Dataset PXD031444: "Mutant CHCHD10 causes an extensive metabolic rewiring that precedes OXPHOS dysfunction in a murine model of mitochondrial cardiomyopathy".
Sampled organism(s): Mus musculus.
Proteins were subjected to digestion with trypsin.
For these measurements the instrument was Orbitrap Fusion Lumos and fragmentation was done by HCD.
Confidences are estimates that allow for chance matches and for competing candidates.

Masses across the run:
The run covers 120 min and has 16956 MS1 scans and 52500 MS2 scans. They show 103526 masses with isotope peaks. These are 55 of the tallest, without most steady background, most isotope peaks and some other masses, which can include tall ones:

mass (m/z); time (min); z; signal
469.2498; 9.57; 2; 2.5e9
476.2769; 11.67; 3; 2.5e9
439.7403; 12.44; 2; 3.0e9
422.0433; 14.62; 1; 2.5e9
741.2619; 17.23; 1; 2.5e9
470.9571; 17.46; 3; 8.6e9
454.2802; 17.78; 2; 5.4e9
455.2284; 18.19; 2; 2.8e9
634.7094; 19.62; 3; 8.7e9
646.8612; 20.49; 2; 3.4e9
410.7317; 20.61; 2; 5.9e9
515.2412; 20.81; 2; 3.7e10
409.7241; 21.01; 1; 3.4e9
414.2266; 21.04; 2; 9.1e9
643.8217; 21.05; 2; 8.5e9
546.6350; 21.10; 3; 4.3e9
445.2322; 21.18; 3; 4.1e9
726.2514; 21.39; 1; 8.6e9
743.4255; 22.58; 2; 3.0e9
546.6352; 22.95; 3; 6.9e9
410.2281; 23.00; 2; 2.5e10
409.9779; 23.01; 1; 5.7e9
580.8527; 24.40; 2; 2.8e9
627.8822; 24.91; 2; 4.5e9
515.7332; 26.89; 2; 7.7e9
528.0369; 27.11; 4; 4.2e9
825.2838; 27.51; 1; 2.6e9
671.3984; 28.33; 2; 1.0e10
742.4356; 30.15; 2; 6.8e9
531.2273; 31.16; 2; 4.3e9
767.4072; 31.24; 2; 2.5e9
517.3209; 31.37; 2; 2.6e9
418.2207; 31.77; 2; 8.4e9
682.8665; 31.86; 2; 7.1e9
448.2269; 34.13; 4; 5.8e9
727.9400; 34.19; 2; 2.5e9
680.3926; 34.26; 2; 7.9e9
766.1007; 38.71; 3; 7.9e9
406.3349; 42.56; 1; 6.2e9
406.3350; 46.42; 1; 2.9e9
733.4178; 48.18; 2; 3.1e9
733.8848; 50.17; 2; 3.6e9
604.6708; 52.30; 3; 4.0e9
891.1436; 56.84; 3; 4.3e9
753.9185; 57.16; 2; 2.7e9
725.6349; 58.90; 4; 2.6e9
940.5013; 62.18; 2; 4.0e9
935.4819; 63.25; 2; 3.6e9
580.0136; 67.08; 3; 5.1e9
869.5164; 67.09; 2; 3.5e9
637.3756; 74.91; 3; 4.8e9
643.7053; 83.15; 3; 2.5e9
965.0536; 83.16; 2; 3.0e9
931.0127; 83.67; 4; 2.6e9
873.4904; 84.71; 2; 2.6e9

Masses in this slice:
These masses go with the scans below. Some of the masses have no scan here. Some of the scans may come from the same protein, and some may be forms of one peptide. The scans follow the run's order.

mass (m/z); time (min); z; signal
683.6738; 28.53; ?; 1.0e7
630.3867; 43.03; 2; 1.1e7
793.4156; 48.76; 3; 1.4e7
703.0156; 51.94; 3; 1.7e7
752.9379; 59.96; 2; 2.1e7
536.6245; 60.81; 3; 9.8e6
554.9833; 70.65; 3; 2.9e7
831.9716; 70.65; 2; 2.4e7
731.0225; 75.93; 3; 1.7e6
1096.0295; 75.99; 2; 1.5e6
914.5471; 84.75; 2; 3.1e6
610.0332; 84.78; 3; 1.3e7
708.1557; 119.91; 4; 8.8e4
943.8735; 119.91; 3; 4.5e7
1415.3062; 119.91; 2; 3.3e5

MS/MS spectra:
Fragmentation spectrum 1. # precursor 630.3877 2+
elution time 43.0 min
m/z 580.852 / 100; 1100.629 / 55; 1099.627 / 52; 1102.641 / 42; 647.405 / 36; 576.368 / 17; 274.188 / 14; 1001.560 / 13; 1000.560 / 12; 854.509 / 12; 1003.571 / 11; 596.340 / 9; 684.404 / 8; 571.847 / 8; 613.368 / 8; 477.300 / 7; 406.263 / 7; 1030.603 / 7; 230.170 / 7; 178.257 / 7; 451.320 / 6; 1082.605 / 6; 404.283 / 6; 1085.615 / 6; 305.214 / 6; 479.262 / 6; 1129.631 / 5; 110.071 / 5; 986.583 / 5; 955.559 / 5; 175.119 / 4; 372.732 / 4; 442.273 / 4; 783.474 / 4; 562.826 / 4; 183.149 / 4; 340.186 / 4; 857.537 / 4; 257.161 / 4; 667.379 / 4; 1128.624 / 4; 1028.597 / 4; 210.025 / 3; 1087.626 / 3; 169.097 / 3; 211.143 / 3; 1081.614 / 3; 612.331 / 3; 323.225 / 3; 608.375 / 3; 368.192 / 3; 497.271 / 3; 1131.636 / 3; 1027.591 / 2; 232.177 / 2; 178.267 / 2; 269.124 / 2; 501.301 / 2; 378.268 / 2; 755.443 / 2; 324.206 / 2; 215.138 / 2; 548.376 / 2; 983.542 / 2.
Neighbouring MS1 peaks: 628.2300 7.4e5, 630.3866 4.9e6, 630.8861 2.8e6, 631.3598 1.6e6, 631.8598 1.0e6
What each peak is:
  274.188 y2 +RV
  613.368 y5 +PIE
  684.404 y6 +A
  783.474 y7 +V
  854.509 y8 +A
  406.263 b1 +[+304.2071]-T
  477.300 b2 +A
  576.368 b3 +V
  647.405 b4 +A
  857.537 b6 +PI
  986.583 b7 +E
  571.847 b8^2 +R
  257.161 y2-NH3
  596.340 y5-NH3
  667.379 y6-NH3
  378.268 a1
  548.376 a3
  340.186 internal PIE
  305.214 cleaved tag
Candidates: {"[+304.2071]-TAVAPIERV": "very strong, 99%"}

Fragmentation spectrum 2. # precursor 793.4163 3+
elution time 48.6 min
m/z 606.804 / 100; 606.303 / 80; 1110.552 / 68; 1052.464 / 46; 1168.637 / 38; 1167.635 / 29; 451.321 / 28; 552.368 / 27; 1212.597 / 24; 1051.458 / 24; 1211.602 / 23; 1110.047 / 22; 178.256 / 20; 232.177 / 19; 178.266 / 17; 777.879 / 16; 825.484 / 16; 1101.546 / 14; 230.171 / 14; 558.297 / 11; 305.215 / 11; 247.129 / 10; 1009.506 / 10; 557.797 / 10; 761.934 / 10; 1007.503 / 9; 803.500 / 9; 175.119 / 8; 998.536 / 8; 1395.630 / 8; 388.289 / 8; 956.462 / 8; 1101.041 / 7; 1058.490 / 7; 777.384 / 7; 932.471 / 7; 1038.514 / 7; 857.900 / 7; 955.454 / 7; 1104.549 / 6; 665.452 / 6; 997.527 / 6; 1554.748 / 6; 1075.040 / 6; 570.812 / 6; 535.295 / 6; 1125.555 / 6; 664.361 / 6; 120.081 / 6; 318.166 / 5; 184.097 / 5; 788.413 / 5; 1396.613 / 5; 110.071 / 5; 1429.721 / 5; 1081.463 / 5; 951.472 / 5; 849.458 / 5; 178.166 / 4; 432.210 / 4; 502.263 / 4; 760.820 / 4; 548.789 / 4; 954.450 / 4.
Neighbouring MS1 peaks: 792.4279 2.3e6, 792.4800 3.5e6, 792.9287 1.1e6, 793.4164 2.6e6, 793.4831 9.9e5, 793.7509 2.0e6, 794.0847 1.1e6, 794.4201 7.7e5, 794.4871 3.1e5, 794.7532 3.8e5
What each peak is:
  451.321 y1 +K[+304.2071]
  552.368 y2 +T
  665.452 y3 +L
  825.484 y4 +C[+57.0215]
  997.527 y6 +GD
  1167.635 y8 +GL
  1429.721 y10 +FN[+0.9840]
  664.361 b4
  548.789 b7^2 +REF
  1211.602 b8 +N[+0.9840]
  606.303 b8^2
  777.384 b12^2
  932.471 b6-NH3
  955.454 b15-H2O^2
  120.081 immonium F
  305.215 cleaved tag
  606.804 b8^2 13C
  1168.637 y8 13C
  1212.597 b8 13C
Candidates: {"[+304.2071]-GSSQREFN[+0.9840]GLGDC[+57.0215]LTK[+304.2071]": "very strong, 99%"}

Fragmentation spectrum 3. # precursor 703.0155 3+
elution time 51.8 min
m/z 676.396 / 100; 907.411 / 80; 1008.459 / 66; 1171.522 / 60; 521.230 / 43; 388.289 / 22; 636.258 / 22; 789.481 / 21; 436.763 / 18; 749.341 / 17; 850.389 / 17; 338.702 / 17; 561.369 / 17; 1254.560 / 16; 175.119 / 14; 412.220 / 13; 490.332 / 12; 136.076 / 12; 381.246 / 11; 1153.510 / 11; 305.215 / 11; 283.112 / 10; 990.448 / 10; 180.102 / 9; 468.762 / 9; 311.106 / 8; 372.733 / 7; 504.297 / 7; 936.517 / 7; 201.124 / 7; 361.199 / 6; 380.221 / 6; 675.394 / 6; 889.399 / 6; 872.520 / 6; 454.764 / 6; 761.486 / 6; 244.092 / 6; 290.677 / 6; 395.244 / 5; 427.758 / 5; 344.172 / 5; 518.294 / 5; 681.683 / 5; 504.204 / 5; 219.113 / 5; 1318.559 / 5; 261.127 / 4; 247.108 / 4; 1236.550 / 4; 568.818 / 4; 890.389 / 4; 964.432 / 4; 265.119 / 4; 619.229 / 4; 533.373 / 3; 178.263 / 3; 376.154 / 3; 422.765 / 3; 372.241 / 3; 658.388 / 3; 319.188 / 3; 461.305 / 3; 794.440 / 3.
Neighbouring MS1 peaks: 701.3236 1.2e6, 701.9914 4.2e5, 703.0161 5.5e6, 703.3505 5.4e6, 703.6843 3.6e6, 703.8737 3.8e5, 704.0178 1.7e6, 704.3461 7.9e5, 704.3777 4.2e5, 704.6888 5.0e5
What each peak is:
  175.119 y1 +R
  361.199 y2 +W
  521.230 y3 +C[+57.0215]
  636.258 y4 +D
  749.341 y5 +L
  850.389 y6 +T
  907.411 y7 +G
  1008.459 y8 +T
  1171.522 y9 +Y
  1318.559 y10 +M[+15.9949]
  490.332 b2 +K[+304.2071]G
  561.369 b3 +A
  676.396 b4 +D
  338.702 b4^2
  789.481 b5 +I
  395.244 b5^2
  936.517 b6 +M[+15.9949]
  468.762 b6^2
  344.172 y2-NH3
  504.204 y3-NH3
  619.229 y4-NH3
  889.399 y7-H2O
  890.389 y7-NH3
  990.448 y8-H2O
  1153.510 y9-H2O
  1254.560 y10-CH4SO
  658.388 b4-H2O
  872.520 b6-CH4SO
  533.373 a3
  761.486 a5
  681.683 precursor-CH4SO^3
  244.092 internal GAD
  247.108 internal YT-H2O
  261.127 internal IM[+15.9949]
  265.119 internal YT
  283.112 internal M[+15.9949]Y-CO
  311.106 internal M[+15.9949]Y
  376.154 internal DIM[+15.9949]
  136.076 immonium Y
  305.215 cleaved tag
Candidates: {"K[+304.2071]GADIM[+15.9949]YTGTLDC[+57.0215]WR": "moderate, 75%", "[+304.2071]-KGADIM[+15.9949]YTGTLDC[+57.0215]WR": "very weak, 25%"}
The peaks do not settle the modification site.

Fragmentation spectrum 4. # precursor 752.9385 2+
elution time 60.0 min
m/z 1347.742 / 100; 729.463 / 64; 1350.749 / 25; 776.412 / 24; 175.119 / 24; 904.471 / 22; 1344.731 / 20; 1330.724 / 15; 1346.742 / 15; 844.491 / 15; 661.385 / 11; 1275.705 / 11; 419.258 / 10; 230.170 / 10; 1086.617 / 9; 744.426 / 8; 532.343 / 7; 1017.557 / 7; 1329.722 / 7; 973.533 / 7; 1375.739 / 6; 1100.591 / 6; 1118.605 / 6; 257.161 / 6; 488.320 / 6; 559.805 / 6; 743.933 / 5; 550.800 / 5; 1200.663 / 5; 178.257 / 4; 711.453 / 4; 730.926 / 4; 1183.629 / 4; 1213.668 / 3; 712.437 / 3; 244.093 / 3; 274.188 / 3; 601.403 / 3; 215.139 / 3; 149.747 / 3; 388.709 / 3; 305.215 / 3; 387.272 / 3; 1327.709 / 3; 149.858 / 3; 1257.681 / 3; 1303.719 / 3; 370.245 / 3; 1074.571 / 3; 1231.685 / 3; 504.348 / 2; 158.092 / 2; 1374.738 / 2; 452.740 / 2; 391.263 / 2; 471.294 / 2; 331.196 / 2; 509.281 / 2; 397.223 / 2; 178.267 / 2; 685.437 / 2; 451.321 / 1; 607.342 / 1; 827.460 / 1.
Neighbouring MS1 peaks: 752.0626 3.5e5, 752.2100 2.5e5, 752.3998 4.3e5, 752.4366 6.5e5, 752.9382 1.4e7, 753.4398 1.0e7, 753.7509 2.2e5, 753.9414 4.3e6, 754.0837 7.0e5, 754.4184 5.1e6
What each peak is:
  175.119 y1 +R
  274.188 y2 +V
  387.272 y3 +L
  488.320 y4 +T
  601.403 y5 +I
  729.463 y6 +Q
  844.491 y7 +D
  973.533 y8 +E
  1086.617 y9 +L
  419.258 b1 +[+304.2071]-N
  532.343 b2 +L
  661.385 b3 +E
  776.412 b4 +D
  904.471 b5 +Q
  1017.557 b6 +I
  1118.605 b7 +T
  1231.685 b8 +L
  158.092 y1-NH3
  257.161 y2-NH3
  370.245 y3-NH3
  471.294 y4-NH3
  711.453 y6-H2O
  712.437 y6-NH3
  827.460 y7-NH3
  1100.591 b7-H2O
  1213.668 b8-H2O
  391.263 a1
  504.348 a2
  743.933 precursor-H2O^2
  744.426 precursor-NH3^2
  215.139 internal IT
  244.093 internal DQ
  305.215 cleaved tag
Candidates: {"[+304.2071]-NLEDQITLVR": "very strong, 99%"}

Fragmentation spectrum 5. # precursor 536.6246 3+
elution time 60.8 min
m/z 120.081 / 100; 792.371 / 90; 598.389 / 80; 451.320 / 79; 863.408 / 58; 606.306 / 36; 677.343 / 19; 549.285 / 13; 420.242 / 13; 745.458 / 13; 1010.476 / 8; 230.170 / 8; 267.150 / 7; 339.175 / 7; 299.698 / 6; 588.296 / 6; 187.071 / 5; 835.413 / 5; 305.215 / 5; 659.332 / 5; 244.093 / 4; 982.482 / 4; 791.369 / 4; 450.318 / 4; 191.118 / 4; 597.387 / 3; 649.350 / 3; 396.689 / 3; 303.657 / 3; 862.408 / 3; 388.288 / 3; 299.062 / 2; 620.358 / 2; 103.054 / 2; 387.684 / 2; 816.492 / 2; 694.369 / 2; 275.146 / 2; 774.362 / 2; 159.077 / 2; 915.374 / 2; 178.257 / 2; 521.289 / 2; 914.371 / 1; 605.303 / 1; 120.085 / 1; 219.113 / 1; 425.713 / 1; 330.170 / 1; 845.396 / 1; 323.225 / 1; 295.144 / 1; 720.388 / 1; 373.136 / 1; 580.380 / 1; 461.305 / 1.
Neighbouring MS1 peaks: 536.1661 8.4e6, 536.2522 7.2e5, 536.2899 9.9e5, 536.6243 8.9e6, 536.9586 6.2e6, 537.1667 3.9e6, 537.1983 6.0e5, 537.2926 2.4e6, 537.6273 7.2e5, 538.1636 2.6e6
What each peak is:
  451.320 y1 +K[+304.2071]
  598.389 y2 +F
  299.698 y2^2
  745.458 y3 +F
  816.492 y4 +A
  420.242 b1 +[+304.2071]-D
  549.285 b2 +E
  606.306 b3 +G
  677.343 b4 +A
  792.371 b5 +N[+0.9840]
  863.408 b6 +A
  1010.476 b7 +F
  580.380 y2-H2O
  588.296 b3-H2O
  659.332 b4-H2O
  774.362 b5-H2O
  845.396 b6-H2O
  521.289 a2
  649.350 a4
  835.413 a6
  982.482 a7
  159.077 internal EG-CO
  187.071 internal EG
  191.118 internal AF-CO
  219.113 internal AF
  244.093 internal GAN[+0.9840]
  267.150 internal FF-CO
  295.144 internal FF
  373.136 internal EGAN[+0.9840]
  120.081 immonium F
  305.215 cleaved tag
Candidates: {"[+304.2071]-DEGAN[+0.9840]AFFK[+304.2071]": "very strong, 99%"}

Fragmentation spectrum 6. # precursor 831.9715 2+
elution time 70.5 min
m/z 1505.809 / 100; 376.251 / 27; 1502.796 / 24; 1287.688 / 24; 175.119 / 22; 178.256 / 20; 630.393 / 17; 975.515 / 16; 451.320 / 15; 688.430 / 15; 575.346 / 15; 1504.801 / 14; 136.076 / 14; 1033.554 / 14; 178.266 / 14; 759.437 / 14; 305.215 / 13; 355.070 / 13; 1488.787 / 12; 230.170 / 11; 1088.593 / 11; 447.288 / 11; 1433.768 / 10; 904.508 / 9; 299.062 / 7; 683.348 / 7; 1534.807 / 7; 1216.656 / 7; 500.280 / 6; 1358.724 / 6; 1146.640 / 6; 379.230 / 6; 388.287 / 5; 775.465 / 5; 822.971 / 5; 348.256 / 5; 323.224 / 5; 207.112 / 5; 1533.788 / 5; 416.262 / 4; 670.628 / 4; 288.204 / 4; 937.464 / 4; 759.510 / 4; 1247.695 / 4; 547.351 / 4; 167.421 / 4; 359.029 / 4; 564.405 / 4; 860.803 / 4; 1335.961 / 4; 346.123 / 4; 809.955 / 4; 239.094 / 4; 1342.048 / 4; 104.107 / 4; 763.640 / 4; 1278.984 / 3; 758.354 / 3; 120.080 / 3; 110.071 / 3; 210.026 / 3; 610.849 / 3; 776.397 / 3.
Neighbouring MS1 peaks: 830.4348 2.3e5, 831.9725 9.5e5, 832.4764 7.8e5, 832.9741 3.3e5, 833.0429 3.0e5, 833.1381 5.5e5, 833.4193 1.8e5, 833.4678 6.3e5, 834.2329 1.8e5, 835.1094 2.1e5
What each peak is:
  175.119 y1 +R
  288.204 y2 +L
  416.262 y3 +Q
  630.393 y5 +LT
  759.437 y6 +E
  975.515 y8 +SE
  1088.593 y9 +L
  1216.656 y10 +Q
  1287.688 y11 +A
  376.251 b1 +[+304.2071]-A
  447.288 b2 +A
  575.346 b3 +Q
  688.430 b4 +L
  775.465 b5 +S
  904.508 b6 +E
  1033.554 b7 +E
  1146.640 b8 +L
  1247.695 b9 +T
  500.280 y4-NH3
  1358.724 b10-NH3
  348.256 a1
  547.351 a3
  822.971 precursor-H2O^2
  346.123 internal SEE
  305.215 cleaved tag
Candidates: {"[+304.2071]-AAQLSEELTQLR": "very strong, 99%"}

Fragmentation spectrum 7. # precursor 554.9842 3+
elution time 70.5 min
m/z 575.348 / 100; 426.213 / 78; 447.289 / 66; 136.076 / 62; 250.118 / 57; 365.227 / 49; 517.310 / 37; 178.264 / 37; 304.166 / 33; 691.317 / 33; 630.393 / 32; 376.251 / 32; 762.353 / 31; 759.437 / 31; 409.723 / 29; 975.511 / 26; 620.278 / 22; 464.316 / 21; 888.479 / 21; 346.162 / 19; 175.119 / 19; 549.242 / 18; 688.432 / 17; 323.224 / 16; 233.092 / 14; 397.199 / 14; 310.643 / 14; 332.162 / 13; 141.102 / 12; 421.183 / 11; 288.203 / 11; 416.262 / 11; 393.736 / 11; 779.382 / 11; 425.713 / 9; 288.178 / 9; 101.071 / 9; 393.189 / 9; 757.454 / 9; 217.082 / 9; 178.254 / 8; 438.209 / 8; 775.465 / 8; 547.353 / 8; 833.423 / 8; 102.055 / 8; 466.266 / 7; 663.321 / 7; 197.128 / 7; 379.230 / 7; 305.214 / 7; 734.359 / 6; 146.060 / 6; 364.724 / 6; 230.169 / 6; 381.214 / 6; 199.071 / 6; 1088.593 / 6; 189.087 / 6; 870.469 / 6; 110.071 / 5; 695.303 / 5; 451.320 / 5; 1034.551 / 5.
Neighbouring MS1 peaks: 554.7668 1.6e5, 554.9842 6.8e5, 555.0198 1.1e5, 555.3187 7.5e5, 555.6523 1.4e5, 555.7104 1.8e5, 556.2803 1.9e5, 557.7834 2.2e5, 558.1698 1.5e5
Same neutral mass as scan 6, at another charge and at about the same time. Shared peaks include scan 6's b5, y1, y2, y3, y5, y6, y8 and y9.
What each peak is:
  175.119 y1 +R
  288.203 y2 +L
  416.262 y3 +Q
  517.310 y4 +T
  630.393 y5 +L
  759.437 y6 +E
  888.479 y7 +E
  975.511 y8 +S
  1088.593 y9 +L
  376.251 b1 +[+304.2071]-A
  447.289 b2 +A
  575.348 b3 +Q
  688.432 b4 +L
  775.465 b5 +S
  870.469 y7-H2O
  757.454 b5-H2O
  547.353 a3
  101.071 immonium Q
  102.055 immonium E
  305.214 cleaved tag
Candidates: {"[+304.2071]-AAQLSEELTQLR": "very strong, 99%"}

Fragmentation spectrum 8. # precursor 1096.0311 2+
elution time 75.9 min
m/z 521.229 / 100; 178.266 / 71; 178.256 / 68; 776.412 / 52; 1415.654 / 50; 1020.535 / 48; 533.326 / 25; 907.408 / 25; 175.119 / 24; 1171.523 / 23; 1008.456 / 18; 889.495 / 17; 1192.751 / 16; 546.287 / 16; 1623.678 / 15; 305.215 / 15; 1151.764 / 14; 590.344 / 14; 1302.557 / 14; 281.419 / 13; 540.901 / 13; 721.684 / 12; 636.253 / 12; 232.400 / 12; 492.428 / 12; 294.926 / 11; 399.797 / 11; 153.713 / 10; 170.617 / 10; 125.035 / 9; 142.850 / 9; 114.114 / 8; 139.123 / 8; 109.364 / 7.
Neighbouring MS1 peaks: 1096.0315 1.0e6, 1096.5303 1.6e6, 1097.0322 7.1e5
What each peak is:
  175.119 y1 +R
  521.229 y3 +C[+57.0215]W
  636.253 y4 +D
  907.408 y7 +GTL
  1008.456 y8 +T
  1171.523 y9 +Y
  1302.557 y10 +M
  1415.654 y11 +I
  533.326 b1 +[+304.2071]-K[+100.0160]
  590.344 b2 +G
  776.412 b4 +AD
  889.495 b5 +I
  1020.535 b6 +M
  305.215 cleaved tag
Candidates: {"[+304.2071]-K[+100.0160]GADIMYTGTLDC[+57.0215]WR": "strong, 90%"}

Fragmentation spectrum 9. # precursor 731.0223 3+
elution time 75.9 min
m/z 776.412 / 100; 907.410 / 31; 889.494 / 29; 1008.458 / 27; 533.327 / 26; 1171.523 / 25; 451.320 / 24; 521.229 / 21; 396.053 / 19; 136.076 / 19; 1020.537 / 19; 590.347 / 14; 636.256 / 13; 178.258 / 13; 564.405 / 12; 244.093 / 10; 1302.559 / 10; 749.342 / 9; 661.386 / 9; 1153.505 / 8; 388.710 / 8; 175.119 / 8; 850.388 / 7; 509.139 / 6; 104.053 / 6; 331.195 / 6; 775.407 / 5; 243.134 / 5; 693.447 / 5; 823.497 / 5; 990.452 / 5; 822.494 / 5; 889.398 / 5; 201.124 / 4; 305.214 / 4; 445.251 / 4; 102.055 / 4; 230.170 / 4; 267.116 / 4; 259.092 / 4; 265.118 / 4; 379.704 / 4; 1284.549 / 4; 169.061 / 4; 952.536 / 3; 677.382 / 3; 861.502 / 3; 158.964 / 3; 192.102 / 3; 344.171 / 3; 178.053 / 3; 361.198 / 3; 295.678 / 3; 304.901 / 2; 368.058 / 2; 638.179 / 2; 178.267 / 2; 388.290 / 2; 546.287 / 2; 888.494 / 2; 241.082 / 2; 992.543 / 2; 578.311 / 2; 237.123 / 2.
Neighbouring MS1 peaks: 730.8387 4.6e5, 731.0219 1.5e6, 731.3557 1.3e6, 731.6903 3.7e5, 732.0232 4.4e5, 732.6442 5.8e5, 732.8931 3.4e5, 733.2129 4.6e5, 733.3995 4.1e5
Same neutral mass as scan 8, at another charge and at about the same time. The peaks in common include that scan's b6, y1, y3, y4, y7, y8, y9 and y10.
What each peak is:
  175.119 y1 +R
  361.198 y2 +W
  521.229 y3 +C[+57.0215]
  636.256 y4 +D
  749.342 y5 +L
  850.388 y6 +T
  907.410 y7 +G
  1008.458 y8 +T
  1171.523 y9 +Y
  1302.559 y10 +M
  533.327 b1 +[+304.2071]-K[+100.0160]
  590.347 b2 +G
  295.678 b2^2
  661.386 b3 +A
  331.195 b3^2
  776.412 b4 +D
  388.710 b4^2
  889.494 b5 +I
  445.251 b5^2
  1020.537 b6 +M
  344.171 y2-NH3
  889.398 y7-H2O
  990.452 y8-H2O
  1153.505 y9-H2O
  1284.549 y10-H2O
  379.704 b4-H2O^2
  861.502 a5
  992.543 a6
  237.123 internal YT-CO
  244.093 internal GAD
  265.118 internal YT
  104.053 immonium M
  136.076 immonium Y
  305.214 cleaved tag
Candidates: {"[+304.2071]-K[+100.0160]GADIMYTGTLDC[+57.0215]WR": "strong, 90%"}

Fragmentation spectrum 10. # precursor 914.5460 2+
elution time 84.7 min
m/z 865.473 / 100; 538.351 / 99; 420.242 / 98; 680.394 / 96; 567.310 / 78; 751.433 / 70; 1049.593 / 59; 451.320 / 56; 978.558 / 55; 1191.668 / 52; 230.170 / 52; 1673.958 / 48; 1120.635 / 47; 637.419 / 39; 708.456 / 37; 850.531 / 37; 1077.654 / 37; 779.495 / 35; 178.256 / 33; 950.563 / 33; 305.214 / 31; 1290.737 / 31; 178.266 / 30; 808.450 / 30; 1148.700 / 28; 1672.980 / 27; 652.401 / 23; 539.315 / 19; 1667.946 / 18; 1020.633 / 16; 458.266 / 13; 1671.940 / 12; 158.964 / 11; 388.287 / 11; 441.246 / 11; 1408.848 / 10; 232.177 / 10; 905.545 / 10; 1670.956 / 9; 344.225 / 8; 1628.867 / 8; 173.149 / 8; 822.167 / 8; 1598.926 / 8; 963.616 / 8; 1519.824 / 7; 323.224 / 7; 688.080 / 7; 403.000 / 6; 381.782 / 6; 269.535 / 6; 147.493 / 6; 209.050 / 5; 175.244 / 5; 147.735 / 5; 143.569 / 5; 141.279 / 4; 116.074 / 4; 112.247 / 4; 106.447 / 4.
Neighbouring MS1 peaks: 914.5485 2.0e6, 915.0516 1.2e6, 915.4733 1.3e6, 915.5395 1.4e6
What each peak is:
  451.320 y1 +K[+304.2071]
  538.351 y2 +S
  637.419 y3 +V
  708.456 y4 +A
  779.495 y5 +A
  850.531 y6 +A
  963.616 y7 +I
  1020.633 y8 +G
  1077.654 y9 +G
  1148.700 y10 +A
  1408.848 y12 +FL
  420.242 b1 +[+304.2071]-D
  567.310 b2 +F
  680.394 b3 +L
  751.433 b4 +A
  808.450 b5 +G
  865.473 b6 +G
  978.558 b7 +I
  1049.593 b8 +A
  1120.635 b9 +A
  1191.668 b10 +A
  1290.737 b11 +V
  539.315 a2
  652.401 a3
  950.563 a7
  905.545 precursor-H2O^2
  305.214 cleaved tag
Candidates: {"[+304.2071]-DFLAGGIAAAVSK[+304.2071]": "very strong, 99%"}

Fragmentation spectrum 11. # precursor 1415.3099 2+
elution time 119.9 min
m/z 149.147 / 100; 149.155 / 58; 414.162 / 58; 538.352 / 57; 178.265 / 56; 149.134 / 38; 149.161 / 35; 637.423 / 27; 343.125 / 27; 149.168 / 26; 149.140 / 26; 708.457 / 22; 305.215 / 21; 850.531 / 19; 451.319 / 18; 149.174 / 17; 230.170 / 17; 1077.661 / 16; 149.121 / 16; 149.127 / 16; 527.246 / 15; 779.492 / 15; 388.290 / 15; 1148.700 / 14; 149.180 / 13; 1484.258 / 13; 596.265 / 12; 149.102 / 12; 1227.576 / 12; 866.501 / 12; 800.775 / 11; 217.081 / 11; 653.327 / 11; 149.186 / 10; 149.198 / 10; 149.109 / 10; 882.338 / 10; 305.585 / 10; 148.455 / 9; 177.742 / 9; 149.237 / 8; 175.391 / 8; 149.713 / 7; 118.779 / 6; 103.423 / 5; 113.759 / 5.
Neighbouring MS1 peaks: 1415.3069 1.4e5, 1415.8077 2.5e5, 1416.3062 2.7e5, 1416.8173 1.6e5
Compared with scan 10, this peptide measures about 1001.53 Da heavier. Recurring here: scan 10's y1, y2, y3, y4, y5, y6, y9 and y10.
What each peak is:
  451.319 y1 +K[+304.2071]
  538.352 y2 +S
  637.423 y3 +V
  708.457 y4 +A
  779.492 y5 +A
  850.531 y6 +A
  1077.661 y9 +GGI
  1148.700 y10 +A
  343.125 b3 +[+42.0106]-GDQ
  414.162 b4 +A
  527.246 b5 +L
  596.265 b6-H2O
  305.215 cleaved tag
Candidates: {"[+42.0106]-GDQALSFLK[+304.2071]DFLAGGIAAAVSK[+304.2071]": "very strong, 99%"}

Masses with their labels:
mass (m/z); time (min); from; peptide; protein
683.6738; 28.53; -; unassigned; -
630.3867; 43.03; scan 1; [+304.2071]-TAVAPIERV; Slc25a4 (or a close relative)
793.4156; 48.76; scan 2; [+304.2071]-GSSQREFN[+0.9840]GLGDC[+57.0215]LTK[+304.2071]; Slc25a4
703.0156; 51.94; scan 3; K[+304.2071]GADIM[+15.9949]YTGTLDC[+57.0215]WR (site uncertain); Slc25a4
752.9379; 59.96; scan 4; [+304.2071]-NLEDQITLVR; Sync
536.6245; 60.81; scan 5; [+304.2071]-DEGAN[+0.9840]AFFK[+304.2071]; Slc25a4
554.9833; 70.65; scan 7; [+304.2071]-AAQLSEELTQLR; Sync
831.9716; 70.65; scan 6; [+304.2071]-AAQLSEELTQLR; Sync
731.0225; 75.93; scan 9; [+304.2071]-K[+100.0160]GADIMYTGTLDC[+57.0215]WR; Slc25a4
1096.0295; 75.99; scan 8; [+304.2071]-K[+100.0160]GADIMYTGTLDC[+57.0215]WR; Slc25a4
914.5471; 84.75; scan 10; [+304.2071]-DFLAGGIAAAVSK[+304.2071]; Slc25a4
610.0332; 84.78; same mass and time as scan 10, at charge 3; [+304.2071]-DFLAGGIAAAVSK[+304.2071]; Slc25a4
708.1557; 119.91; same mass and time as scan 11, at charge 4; [+42.0106]-GDQALSFLK[+304.2071]DFLAGGIAAAVSK[+304.2071]; Slc25a4
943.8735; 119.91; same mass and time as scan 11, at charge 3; [+42.0106]-GDQALSFLK[+304.2071]DFLAGGIAAAVSK[+304.2071]; Slc25a4
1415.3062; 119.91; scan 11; [+42.0106]-GDQALSFLK[+304.2071]DFLAGGIAAAVSK[+304.2071]; Slc25a4

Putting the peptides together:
- Scans 1, 2, 3, 5, 8, 9, 10 and 11: 6 peptides of ADP/ATP translocase 1 (Slc25a4, P48962). These scans cover residues 2-32, 148-163, 245-259 and 264-272 of its 298 residues. 1 of the peptides could also come from a close relative.
- Scans 4, 6 and 7: 2 peptides of Syncoilin (Sync, Q9EPM5). These scans cover residues 270-281 and 380-389 of its 470 residues.